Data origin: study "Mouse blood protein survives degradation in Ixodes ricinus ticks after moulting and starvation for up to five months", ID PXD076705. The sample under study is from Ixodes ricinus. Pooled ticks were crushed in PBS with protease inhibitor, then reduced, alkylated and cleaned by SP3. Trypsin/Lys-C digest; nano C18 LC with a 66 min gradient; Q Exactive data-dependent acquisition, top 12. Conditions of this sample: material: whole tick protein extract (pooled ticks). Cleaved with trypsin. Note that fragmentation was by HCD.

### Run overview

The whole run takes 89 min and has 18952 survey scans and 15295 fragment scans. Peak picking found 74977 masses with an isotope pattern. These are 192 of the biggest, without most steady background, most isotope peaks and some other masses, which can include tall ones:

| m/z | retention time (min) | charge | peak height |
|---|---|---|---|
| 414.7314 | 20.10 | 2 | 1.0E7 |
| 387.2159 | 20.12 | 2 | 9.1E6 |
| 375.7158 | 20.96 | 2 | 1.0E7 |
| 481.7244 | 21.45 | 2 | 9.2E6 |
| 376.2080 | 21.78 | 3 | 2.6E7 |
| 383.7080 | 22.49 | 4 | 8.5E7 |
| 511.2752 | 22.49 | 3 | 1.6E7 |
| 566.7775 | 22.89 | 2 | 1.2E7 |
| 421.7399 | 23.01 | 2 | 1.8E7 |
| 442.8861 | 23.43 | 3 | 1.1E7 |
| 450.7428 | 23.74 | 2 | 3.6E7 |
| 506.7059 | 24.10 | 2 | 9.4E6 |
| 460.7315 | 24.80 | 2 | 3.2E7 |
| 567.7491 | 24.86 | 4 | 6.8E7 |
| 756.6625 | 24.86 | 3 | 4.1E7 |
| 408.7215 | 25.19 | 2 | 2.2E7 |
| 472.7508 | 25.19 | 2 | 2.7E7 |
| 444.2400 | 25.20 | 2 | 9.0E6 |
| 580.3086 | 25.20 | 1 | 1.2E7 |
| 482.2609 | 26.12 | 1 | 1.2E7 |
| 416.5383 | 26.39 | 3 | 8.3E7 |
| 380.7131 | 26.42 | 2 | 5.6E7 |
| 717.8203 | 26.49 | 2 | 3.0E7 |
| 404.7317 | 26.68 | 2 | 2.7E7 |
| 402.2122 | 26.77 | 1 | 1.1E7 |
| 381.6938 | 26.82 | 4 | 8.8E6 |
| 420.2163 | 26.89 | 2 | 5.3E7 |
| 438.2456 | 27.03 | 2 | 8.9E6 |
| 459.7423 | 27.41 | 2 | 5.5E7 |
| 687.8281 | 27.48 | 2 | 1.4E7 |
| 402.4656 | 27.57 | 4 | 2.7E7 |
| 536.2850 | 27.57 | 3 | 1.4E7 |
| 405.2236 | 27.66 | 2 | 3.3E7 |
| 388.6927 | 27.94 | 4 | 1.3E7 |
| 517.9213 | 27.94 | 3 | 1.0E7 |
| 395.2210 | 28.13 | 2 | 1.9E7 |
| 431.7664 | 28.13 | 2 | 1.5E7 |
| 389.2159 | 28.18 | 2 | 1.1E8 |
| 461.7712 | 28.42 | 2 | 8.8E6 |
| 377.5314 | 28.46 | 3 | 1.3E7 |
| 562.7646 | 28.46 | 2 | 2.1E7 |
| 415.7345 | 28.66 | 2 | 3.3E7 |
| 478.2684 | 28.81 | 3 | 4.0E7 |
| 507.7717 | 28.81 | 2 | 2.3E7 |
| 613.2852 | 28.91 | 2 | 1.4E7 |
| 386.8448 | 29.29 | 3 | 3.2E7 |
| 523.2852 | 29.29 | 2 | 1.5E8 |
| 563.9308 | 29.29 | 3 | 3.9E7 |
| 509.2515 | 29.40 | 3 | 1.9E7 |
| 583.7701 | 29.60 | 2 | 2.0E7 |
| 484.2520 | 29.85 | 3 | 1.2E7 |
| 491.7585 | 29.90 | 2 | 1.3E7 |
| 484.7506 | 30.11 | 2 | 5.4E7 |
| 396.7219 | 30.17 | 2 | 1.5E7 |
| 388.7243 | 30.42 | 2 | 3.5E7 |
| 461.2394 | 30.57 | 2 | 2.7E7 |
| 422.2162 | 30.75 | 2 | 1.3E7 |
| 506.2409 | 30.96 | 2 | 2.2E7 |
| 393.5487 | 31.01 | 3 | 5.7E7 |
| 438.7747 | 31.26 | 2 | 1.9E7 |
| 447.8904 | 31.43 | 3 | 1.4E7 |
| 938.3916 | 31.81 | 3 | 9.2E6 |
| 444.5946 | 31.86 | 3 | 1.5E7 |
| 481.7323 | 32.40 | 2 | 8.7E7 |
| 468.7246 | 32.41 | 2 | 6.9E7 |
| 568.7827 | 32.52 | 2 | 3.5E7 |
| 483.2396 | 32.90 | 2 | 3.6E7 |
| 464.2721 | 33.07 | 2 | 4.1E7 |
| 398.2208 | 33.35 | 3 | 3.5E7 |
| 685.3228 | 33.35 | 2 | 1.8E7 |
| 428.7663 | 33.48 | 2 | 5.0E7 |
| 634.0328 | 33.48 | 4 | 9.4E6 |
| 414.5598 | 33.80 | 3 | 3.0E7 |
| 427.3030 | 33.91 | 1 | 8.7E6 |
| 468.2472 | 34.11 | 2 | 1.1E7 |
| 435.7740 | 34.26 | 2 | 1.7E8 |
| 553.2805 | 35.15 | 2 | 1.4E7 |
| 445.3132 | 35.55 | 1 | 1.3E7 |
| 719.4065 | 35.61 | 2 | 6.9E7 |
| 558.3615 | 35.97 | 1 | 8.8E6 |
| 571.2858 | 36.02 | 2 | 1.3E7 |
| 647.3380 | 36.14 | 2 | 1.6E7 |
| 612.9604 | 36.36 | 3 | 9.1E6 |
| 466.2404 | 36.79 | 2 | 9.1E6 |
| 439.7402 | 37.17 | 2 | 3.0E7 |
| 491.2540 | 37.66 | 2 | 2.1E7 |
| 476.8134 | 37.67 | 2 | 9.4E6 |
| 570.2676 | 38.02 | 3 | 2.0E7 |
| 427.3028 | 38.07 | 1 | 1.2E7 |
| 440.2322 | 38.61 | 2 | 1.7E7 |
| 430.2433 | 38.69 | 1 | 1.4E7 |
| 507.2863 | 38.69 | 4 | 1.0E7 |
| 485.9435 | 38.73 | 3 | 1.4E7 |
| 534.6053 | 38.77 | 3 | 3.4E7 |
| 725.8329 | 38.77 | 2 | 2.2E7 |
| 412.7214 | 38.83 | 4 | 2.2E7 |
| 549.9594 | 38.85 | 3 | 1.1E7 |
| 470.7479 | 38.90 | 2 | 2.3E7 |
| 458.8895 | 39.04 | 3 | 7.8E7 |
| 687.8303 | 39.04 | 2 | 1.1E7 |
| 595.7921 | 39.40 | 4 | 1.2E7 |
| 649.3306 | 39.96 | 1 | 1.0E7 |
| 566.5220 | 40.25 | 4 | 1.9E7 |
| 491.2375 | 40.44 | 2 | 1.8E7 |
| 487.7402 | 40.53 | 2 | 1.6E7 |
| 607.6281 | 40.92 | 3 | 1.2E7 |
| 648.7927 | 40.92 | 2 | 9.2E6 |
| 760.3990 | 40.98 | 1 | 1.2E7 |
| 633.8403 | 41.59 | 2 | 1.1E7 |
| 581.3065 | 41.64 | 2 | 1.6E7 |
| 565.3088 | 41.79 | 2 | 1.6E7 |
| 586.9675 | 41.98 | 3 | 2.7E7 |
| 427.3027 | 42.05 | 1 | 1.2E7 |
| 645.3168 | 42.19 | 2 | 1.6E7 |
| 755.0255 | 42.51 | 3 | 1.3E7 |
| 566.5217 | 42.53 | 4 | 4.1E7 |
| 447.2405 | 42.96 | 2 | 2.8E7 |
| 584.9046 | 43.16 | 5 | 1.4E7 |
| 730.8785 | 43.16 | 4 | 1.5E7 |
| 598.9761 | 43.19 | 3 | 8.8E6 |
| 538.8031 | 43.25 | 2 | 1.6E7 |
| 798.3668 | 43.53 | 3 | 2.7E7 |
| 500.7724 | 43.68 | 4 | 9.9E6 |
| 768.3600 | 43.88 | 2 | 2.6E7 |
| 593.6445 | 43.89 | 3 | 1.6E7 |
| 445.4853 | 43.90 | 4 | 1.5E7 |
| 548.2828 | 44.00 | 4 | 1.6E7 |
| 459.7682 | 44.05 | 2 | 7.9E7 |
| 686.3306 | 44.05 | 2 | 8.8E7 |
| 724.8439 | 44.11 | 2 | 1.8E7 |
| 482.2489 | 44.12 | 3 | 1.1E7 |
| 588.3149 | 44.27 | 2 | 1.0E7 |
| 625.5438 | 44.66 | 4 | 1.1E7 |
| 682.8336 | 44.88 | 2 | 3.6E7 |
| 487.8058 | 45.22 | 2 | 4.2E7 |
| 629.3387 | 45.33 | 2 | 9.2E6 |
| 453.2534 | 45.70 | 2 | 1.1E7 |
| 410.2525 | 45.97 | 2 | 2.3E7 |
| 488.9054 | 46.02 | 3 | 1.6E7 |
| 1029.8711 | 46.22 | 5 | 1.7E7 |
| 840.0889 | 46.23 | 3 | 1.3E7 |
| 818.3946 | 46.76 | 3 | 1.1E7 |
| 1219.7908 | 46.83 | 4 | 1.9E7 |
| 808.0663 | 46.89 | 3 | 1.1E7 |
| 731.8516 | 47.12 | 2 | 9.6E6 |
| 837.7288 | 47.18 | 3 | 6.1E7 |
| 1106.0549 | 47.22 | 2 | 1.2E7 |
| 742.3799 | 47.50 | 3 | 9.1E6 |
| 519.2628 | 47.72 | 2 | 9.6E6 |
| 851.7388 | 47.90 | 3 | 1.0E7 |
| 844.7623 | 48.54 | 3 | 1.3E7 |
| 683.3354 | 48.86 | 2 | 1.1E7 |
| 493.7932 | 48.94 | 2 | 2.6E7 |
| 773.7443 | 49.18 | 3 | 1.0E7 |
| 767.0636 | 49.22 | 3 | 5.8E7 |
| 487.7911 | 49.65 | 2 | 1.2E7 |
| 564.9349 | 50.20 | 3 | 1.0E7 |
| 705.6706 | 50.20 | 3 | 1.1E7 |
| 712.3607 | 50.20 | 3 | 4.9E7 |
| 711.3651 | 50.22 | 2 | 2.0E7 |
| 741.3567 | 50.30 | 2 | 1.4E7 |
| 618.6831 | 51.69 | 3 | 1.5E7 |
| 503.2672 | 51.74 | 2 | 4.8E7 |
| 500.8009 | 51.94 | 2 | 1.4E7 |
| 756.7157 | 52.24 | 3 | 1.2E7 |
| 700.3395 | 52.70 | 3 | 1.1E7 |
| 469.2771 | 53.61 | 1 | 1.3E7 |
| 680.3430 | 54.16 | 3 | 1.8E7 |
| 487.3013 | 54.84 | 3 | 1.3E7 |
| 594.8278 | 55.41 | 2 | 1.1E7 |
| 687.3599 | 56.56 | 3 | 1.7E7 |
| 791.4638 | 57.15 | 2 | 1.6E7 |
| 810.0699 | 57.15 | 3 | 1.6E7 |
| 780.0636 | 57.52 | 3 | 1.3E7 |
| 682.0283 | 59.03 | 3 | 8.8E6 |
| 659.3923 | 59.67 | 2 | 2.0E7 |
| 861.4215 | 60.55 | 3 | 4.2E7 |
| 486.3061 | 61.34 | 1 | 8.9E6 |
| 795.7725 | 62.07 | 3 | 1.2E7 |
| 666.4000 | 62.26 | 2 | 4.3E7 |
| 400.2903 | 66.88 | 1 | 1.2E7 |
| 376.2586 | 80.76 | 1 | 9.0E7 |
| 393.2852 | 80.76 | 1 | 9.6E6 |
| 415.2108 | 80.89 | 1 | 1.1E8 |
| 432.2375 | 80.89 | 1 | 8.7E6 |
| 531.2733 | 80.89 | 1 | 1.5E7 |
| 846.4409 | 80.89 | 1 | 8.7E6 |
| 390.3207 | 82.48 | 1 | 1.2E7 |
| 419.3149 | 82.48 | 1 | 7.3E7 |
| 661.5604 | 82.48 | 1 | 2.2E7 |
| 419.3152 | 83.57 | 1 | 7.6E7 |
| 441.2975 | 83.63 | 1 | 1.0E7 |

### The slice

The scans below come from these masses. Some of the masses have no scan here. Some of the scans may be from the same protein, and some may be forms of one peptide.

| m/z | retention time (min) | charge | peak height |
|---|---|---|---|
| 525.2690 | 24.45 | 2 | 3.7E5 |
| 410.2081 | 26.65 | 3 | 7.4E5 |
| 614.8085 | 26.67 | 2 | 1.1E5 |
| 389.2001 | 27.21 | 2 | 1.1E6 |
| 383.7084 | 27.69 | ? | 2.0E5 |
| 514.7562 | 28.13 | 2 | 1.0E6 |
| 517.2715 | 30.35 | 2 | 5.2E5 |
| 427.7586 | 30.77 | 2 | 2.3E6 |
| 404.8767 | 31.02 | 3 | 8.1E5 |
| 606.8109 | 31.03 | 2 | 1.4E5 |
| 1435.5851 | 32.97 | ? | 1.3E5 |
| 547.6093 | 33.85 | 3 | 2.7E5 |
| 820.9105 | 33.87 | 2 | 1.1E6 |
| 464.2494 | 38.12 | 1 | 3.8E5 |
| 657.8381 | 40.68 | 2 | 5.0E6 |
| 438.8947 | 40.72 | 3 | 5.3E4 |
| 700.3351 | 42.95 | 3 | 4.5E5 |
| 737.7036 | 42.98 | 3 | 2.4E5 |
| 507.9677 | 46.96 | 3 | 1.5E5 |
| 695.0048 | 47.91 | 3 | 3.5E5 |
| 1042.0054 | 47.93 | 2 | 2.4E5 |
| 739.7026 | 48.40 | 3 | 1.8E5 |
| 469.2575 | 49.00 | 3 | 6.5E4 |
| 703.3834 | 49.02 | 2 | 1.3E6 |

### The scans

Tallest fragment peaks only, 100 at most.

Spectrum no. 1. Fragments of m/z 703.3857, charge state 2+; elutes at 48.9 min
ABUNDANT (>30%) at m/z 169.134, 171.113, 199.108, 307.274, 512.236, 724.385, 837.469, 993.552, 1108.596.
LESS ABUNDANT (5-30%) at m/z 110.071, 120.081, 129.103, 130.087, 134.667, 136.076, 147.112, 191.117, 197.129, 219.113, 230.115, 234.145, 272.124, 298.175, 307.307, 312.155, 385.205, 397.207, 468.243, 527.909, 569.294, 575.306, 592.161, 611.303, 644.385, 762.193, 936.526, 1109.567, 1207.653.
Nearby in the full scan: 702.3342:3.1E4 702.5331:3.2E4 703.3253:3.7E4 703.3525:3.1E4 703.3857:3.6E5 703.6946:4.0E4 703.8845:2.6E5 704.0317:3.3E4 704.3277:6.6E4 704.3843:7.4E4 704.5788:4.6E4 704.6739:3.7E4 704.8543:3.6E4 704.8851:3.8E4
Peptide: TPVDGVLLVDYSK (0.99)
Protein: Glucose-6-phosphate isomerase (A0A131Y210)
Ion assignments:
1108.596 y10
171.113 a2
199.108 b2
169.134 int(PV-CO)
512.236 y4
837.469 y7
993.552 y9
724.385 y6
611.303 y5
1207.653 y11
312.155 int(PVD)
136.076 imm(Y)
298.175 b3
397.207 y3
468.243 int(PVDGV)
234.145 y2
147.112 y1
129.103 y1-H2O
197.129 int(PV)
936.526 y8
385.205 int(DGVL)
569.294 b6
272.124 int(VDG)
130.087 y1-NH3

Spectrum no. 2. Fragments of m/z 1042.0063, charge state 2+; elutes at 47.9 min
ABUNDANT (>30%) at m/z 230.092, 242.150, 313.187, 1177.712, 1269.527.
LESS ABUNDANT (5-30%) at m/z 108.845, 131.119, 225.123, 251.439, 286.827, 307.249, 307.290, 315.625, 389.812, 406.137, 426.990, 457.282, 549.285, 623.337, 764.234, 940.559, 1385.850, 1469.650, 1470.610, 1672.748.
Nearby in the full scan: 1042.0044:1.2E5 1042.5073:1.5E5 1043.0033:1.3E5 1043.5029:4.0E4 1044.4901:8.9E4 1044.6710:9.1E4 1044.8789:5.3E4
Peptide: LQAVTTSLSC[+57.0215]ENMVC[+57.0215]TLR (0.90)
Protein: Ricinusin (Q2XQV3)
Ion assignments:
242.150 b2
313.187 b3
1269.527 y10
549.285 y4
1469.650 y12
225.123 b2-NH3

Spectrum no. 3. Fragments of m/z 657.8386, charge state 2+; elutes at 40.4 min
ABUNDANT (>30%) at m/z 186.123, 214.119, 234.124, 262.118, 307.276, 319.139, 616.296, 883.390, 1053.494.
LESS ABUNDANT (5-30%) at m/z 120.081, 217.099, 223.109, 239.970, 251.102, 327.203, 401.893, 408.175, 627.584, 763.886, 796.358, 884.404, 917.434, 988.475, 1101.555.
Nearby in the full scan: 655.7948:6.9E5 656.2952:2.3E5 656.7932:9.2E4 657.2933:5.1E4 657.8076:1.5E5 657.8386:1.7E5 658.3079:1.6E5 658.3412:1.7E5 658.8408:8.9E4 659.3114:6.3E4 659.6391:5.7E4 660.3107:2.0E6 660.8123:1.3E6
Peptide: NVLAGPFPEENK (0.90)
Protein: Putative myosin alkali light chain protein (A0A0K8RL71)
Ion assignments:
186.123 a2
616.296 y5
214.119 b2
917.434 y8
120.081 imm(F)
1101.555 y10
988.475 y9
327.203 b3

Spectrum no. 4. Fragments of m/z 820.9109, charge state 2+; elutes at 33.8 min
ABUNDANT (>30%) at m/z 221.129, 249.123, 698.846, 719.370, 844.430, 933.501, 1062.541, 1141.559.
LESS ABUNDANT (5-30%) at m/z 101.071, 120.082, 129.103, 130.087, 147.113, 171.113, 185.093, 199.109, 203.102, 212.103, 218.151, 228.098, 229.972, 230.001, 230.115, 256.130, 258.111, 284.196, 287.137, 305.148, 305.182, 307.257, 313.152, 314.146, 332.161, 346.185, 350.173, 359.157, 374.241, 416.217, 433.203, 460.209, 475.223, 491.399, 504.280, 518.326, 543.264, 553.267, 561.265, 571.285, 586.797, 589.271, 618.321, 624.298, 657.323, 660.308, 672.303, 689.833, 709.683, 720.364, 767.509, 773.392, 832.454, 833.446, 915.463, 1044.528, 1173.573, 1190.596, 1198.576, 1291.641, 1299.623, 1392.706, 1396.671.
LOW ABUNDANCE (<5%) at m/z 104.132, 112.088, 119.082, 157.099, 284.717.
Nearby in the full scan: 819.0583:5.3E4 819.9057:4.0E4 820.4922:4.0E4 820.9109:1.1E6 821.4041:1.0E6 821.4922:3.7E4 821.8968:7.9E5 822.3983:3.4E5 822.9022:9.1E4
Peptide: TFTTQETITNAQSAK (0.99)
Protein: Glucose-6-phosphate isomerase (A0A131Y210)
Ion assignments:
221.129 a2
933.501 y9
719.370 y7
1062.541 y10
249.123 b2
832.454 y8
618.321 y6
305.182 y3
1392.706 y13
185.093 int(TT-H2O)
350.173 b3
1291.641 y12
1173.573 y11-NH3
504.280 y5
1190.596 y11
230.115 int(TQ)
332.161 b3-H2O
1044.528 y10-H2O
359.157 int(TQE)
433.203 b4-H2O
120.082 imm(F)
203.102 int(TT)
129.103 y1-H2O
258.111 int(QE)
561.265 b5-H2O
586.797 y11-H2O 2+
101.071 imm(Q)
314.146 int(NAQ)
130.087 y1-NH3
218.151 y2
147.113 y1
416.217 y4-NH3
287.137 int(TNA)
212.103 int(TQ-H2O)

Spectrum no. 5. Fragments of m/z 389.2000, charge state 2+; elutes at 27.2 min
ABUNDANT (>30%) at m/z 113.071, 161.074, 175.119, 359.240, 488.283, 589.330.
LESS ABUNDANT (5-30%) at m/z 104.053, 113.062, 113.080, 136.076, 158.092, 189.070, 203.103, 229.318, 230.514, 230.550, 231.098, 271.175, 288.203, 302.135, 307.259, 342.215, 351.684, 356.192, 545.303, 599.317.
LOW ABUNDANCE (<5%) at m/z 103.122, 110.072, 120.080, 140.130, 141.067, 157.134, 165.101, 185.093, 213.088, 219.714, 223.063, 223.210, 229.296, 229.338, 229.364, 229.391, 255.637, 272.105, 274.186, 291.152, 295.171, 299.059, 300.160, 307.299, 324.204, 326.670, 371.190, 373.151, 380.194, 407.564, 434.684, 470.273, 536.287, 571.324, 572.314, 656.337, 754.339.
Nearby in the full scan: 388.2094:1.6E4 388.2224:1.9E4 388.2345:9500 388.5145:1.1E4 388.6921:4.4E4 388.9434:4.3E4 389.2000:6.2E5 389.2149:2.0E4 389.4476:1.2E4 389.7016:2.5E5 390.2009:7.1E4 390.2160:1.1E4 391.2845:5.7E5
Peptide: GMTEALR (0.99)
Protein: Ricinusin (Q2XQV3)
Ion assignments:
589.330 y5
359.240 y3
161.074 a2
488.283 y4
175.119 y1
189.070 b2
231.098 int(TE)
288.203 y2
351.684 y6-H2O 2+
302.135 int(TEA)
203.103 int(TE-CO)
104.053 imm(M)
158.092 y1-NH3
271.175 y2-NH3
342.215 y3-NH3
213.088 int(TE-H2O)
470.273 y4-H2O
380.194 parent-H2O 2+
295.171 y5 2+
571.324 y5-H2O
272.105 b3-H2O

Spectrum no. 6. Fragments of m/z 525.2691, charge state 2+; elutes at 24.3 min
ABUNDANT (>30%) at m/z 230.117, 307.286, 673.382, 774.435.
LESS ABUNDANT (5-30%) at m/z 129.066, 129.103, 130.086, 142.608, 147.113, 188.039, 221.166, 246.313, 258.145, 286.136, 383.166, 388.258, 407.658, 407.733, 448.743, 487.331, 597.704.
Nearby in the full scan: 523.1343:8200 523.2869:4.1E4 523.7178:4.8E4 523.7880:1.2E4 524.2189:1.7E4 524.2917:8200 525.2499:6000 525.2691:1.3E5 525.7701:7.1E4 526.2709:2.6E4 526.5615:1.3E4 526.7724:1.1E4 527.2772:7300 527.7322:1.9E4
Peptide: AGM[+15.9949]TGEVLQK (0.99)
Protein: Glucose-6-phosphate isomerase (A0A131Y210)
Ion assignments:
774.435 y7
673.382 y6
129.103 y1-H2O
147.113 y1
258.145 y2-NH3
388.258 y3
487.331 y4
129.066 b2
130.086 y1-NH3

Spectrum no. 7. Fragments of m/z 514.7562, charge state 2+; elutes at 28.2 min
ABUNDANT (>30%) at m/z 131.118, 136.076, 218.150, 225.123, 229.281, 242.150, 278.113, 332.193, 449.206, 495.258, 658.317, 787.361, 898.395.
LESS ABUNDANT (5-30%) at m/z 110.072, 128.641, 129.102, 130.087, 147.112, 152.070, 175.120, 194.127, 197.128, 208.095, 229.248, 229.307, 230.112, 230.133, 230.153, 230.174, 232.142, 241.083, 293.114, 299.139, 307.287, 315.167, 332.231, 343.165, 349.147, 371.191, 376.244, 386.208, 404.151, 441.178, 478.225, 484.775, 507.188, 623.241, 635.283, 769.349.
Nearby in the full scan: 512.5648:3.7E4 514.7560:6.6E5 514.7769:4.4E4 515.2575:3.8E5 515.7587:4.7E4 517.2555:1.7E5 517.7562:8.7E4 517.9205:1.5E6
Peptide: LQEYYNAK (0.99)
Protein: Glucose-6-phosphate isomerase (A0A131Y210)
Ion assignments:
787.361 y6
136.076 imm(Y)
898.395 y7-NH3
658.317 y5
332.193 y3
495.258 y4
242.150 b2
449.206 y7-H2O 2+
218.150 y2
225.123 b2-NH3
278.113 int(YN)
147.112 y1
315.167 y3-NH3
129.102 y1-H2O
293.114 int(EY)
769.349 y6-H2O
478.225 y4-NH3
130.087 y1-NH3
441.178 int(YYN)
371.191 b3

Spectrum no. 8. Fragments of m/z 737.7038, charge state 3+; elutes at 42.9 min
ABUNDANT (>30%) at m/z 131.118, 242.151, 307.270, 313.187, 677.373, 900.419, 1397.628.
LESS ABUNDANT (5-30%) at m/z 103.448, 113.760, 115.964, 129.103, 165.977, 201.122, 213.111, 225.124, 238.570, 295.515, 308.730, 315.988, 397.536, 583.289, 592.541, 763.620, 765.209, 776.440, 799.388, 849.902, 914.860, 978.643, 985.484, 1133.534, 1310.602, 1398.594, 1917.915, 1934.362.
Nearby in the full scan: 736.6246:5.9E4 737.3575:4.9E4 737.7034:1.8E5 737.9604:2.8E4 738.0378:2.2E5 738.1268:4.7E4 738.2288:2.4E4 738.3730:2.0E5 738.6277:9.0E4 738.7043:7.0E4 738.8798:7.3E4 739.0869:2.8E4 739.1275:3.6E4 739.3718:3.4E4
Against scan 2, this peptide measures about 128.09 Da heavier. The peaks in common include scan 2's b2 and b3. Moved by the same mass: scan 2's y4 to 677.373 (y5 here), y10 to 1397.628 (y11 here).
Peptide: LQAVTTSLSC[+57.0215]ENMVC[+57.0215]TLRK (0.99)
Protein: Ricinusin (Q2XQV3)
Ion assignments:
242.151 b2
313.187 b3
1397.628 y11
900.419 y15 2+
677.373 y5
225.124 b2-NH3
776.440 y6
1310.602 y10
849.902 y14 2+
1133.534 y9-NH3
985.484 y17 2+
201.122 int(VT)
799.388 y13 2+
129.103 y1-H2O

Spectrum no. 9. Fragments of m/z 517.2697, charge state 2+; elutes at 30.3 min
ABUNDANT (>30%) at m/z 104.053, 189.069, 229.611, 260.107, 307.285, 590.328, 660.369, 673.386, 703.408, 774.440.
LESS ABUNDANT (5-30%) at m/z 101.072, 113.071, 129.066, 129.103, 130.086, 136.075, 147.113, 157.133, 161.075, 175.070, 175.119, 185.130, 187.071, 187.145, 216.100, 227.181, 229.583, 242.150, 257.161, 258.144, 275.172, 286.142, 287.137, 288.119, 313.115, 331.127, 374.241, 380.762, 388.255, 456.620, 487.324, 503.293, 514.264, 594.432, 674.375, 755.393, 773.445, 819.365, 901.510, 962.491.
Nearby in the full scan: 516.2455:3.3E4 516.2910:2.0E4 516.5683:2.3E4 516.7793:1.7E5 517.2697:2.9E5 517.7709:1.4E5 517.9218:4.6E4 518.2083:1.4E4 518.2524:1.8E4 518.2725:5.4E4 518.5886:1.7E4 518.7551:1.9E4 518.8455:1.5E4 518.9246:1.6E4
Against scan 6, the neutral mass is about 16.00 Da lighter. Shared peaks include that scan's b2, y1, y3, y4, y6 and y7.
Peptide: AGMTGEVLQK (0.99)
Protein: Glucose-6-phosphate isomerase (A0A131Y210)
Ion assignments:
104.053 imm(M)
260.107 b3
774.440 y7
673.386 y6
189.069 int(GM)
101.072 a2
388.255 y3
147.113 y1
258.144 y2-NH3
129.103 y1-H2O
257.161 y2-H2O
129.066 b2
487.324 y4
275.172 y2
286.142 int(GEV)
962.491 y9
161.075 int(GM-CO)
288.119 int(TGE)
242.150 int(LQ)
187.071 int(GE)
130.086 y1-NH3

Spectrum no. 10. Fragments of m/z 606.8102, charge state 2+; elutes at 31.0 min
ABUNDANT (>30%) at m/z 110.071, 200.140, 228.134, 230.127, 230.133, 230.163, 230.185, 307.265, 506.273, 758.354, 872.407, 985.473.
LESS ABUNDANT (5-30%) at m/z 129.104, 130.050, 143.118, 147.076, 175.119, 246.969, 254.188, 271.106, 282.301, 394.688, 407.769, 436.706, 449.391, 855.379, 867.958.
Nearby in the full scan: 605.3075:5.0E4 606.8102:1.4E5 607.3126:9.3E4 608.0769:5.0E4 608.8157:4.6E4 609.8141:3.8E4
Peptide: NLINHDVMTR (0.99)
Protein: Glucose-6-phosphate isomerase (A0A131Y210)
Ion assignments:
872.407 y7
200.140 a2
985.473 y8
228.134 b2
758.354 y6
110.071 imm(H)
506.273 y4
175.119 y1
855.379 y7-NH3
436.706 y7 2+

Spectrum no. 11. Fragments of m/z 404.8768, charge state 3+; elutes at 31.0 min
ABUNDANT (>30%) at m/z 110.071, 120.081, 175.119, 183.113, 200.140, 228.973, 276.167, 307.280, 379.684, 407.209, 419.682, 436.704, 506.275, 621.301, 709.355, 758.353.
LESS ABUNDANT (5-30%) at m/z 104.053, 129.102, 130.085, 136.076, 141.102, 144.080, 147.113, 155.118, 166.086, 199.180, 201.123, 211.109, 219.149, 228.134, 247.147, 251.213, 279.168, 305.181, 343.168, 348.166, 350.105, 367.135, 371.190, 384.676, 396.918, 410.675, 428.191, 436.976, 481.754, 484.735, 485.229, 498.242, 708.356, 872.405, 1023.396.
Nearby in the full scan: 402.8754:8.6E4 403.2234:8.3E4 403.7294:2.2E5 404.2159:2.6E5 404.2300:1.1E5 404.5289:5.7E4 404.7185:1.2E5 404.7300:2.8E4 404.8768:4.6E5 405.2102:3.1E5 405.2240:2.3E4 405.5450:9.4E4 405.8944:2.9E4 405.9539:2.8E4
Same neutral mass as scan 10, in a different charge state and at about the same time. The peaks in common include scan 10's b2, y1, y4, y7 and y7 2+.
Peptide: NLINHDVMTR (0.99)
Protein: Glucose-6-phosphate isomerase (A0A131Y210)
Ion assignments:
621.301 y5
200.140 a2
379.684 y6 2+
506.275 y4
407.209 y3
110.071 imm(H)
436.704 y7 2+
175.119 y1
276.167 y2
484.735 y8-NH3 2+
428.191 y7-NH3 2+
872.405 y7
228.134 b2
104.053 imm(M)
367.135 int(NHD)
211.109 b2-NH3

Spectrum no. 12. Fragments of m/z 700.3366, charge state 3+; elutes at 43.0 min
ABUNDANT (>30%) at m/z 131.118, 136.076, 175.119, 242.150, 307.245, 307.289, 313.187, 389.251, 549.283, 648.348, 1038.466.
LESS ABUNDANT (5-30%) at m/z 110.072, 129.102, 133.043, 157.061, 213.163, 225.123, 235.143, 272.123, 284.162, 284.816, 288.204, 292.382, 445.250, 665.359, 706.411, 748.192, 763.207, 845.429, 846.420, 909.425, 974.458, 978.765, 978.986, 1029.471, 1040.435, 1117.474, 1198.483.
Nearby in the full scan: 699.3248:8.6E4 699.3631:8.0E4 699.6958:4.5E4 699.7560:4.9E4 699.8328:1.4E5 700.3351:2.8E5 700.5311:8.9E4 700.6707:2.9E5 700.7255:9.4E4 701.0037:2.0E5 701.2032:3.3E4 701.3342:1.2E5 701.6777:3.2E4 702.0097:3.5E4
Relative to scan 2, the neutral mass is about 15.99 Da heavier. The peaks in common include scan 2's b2, b3 and y4.
Peptide: LQAVTTSLSC[+57.0215]ENM[+15.9949]VC[+57.0215]TLR (0.99)
Protein: Ricinusin (Q2XQV3)
Ion assignments:
242.150 b2
549.283 y4
313.187 b3
648.348 y5
175.119 y1
389.251 y3
1038.466 y8
225.123 b2-NH3
845.429 y7-CH4SO
909.425 y7
1198.483 y9
133.043 imm(C(cam))
288.204 y2

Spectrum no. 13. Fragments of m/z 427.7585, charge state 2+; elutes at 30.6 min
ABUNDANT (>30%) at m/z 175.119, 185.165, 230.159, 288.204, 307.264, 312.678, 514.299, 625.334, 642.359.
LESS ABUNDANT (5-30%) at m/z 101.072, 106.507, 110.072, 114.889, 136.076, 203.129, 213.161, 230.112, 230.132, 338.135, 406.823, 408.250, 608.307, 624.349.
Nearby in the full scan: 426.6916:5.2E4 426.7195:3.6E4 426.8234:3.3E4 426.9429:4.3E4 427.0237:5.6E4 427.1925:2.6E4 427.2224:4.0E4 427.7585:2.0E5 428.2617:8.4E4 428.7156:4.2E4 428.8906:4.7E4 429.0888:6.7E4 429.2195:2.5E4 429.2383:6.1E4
Peptide: VIQPELR (0.95)
Protein: Glucose-6-phosphate isomerase (A0A131Y210)
Ion assignments:
514.299 y4
185.165 a2
642.359 y5
288.204 y2
312.678 y5-H2O 2+
175.119 y1
625.334 y5-NH3
101.072 imm(Q)
213.161 b2
624.349 y5-H2O

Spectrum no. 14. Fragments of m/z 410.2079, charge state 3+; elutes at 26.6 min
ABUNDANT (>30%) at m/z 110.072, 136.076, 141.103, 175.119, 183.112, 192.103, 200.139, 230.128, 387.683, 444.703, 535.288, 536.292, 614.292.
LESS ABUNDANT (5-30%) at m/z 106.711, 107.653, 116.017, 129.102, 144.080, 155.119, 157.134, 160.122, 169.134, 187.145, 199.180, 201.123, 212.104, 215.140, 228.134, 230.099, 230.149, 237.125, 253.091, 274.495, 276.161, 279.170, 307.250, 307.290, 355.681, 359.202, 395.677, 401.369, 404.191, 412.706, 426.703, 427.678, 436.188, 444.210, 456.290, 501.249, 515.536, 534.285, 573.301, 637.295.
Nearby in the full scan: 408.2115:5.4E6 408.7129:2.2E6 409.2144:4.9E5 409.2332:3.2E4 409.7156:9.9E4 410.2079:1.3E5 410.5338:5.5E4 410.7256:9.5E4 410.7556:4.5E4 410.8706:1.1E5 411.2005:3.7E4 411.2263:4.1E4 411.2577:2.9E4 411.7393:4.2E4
Relative to scan 11, the neutral mass is about 15.99 Da heavier. Shared peaks include scan 11's b2 and y1. Shifted by that mass, divided by the ion's charge: scan 11's y5 to 637.295, y6 2+ to 387.683, y7 2+ to 444.703.
Peptide: NLINHDVM[+15.9949]TR (0.99)
Protein: Glucose-6-phosphate isomerase (A0A131Y210)
Ion assignments:
200.139 a2
110.072 imm(H)
387.683 y6 2+
444.703 y7 2+
175.119 y1
573.301 y5-CH4SO
637.295 y5
228.134 b2
212.104 y3 2+
359.202 y3-CH4SO
501.249 y8 2+
355.681 y6-CH4SO 2+
436.188 y7-NH3 2+
412.706 y7-CH4SO 2+

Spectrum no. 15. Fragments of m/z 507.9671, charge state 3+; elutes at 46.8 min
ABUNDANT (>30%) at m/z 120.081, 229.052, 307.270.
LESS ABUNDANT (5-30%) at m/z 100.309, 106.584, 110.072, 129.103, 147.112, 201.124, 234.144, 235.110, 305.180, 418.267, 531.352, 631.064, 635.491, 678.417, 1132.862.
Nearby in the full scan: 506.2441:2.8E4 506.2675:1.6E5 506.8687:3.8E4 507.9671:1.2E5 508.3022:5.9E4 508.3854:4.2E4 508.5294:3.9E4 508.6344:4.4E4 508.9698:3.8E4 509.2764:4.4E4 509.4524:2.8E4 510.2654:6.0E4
Peptide: KLSAETTLFIIASK (0.90)
Protein: Glucose-6-phosphate isomerase (A0A131Y210)
Ion assignments:
120.081 imm(F)
678.417 y6
234.144 y2
201.124 y4-NH3 2+
531.352 y5
129.103 y1-H2O
305.180 y3
147.112 y1
418.267 y4

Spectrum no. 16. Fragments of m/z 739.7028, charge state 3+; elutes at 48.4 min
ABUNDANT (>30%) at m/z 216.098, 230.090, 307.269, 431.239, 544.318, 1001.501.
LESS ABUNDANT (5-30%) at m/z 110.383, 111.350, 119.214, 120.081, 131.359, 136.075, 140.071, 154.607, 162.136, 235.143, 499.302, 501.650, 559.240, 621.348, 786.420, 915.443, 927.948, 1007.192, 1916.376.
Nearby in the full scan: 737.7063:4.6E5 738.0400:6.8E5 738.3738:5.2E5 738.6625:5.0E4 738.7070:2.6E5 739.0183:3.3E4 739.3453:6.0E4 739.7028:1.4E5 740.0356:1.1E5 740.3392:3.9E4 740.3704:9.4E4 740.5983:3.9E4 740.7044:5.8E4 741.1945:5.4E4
Peptide: TNMEDDRITLLENQLGQAR (0.60)
Protein: Tropomyosin (V5I1U7), if the peptide is right
Ion assignments:
216.098 b2
431.239 y4
1001.501 y17 2+
544.318 y5
786.420 y7

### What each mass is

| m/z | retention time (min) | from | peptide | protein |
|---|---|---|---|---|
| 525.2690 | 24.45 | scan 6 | AGM[+15.9949]TGEVLQK | Glucose-6-phosphate isomerase (A0A131Y210) |
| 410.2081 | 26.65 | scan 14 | NLINHDVM[+15.9949]TR | Glucose-6-phosphate isomerase (A0A131Y210) |
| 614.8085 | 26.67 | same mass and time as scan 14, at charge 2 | NLINHDVM[+15.9949]TR | Glucose-6-phosphate isomerase (A0A131Y210) |
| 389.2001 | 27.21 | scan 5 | GMTEALR | Ricinusin (Q2XQV3) |
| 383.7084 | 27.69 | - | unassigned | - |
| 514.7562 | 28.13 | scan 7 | LQEYYNAK | Glucose-6-phosphate isomerase (A0A131Y210) |
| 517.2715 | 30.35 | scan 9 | AGMTGEVLQK | Glucose-6-phosphate isomerase (A0A131Y210) |
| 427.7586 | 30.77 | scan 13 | VIQPELR | Glucose-6-phosphate isomerase (A0A131Y210) |
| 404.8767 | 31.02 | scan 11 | NLINHDVMTR | Glucose-6-phosphate isomerase (A0A131Y210) |
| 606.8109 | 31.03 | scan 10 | NLINHDVMTR | Glucose-6-phosphate isomerase (A0A131Y210) |
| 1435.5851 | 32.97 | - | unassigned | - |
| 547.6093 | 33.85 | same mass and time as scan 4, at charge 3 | TFTTQETITNAQSAK | Glucose-6-phosphate isomerase (A0A131Y210) |
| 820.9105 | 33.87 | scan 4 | TFTTQETITNAQSAK | Glucose-6-phosphate isomerase (A0A131Y210) |
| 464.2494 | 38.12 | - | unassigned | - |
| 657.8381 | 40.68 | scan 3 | NVLAGPFPEENK | Putative myosin alkali light chain protein (A0A0K8RL71) |
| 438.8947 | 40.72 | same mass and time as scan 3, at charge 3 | NVLAGPFPEENK | Putative myosin alkali light chain protein (A0A0K8RL71) |
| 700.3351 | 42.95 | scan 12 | LQAVTTSLSC[+57.0215]ENM[+15.9949]VC[+57.0215]TLR | Ricinusin (Q2XQV3) |
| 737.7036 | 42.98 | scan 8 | LQAVTTSLSC[+57.0215]ENMVC[+57.0215]TLRK | Ricinusin (Q2XQV3) |
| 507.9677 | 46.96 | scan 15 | KLSAETTLFIIASK | Glucose-6-phosphate isomerase (A0A131Y210) |
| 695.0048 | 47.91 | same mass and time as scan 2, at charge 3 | LQAVTTSLSC[+57.0215]ENMVC[+57.0215]TLR | Ricinusin (Q2XQV3) |
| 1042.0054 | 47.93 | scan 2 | LQAVTTSLSC[+57.0215]ENMVC[+57.0215]TLR | Ricinusin (Q2XQV3) |
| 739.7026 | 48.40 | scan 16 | TNMEDDRITLLENQLGQAR (uncertain) | Tropomyosin (V5I1U7), if the peptide is right |
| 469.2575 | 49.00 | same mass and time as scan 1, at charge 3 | TPVDGVLLVDYSK | Glucose-6-phosphate isomerase (A0A131Y210) |
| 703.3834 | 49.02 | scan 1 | TPVDGVLLVDYSK | Glucose-6-phosphate isomerase (A0A131Y210) |

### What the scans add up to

- Scans 1, 4, 6, 7, 9, 10, 11, 13, 14 and 15: 7 peptides of Glucose-6-phosphate isomerase (A0A131Y210). These scans cover residues 19-26, 52-74, 204-232, 458-467 and 530-536 of its 559 residues.
- Scans 2, 5, 8 and 12: 3 peptides of Ricinusin (Q2XQV3). These scans cover residues 60-66 and 69-87 of its 135 residues.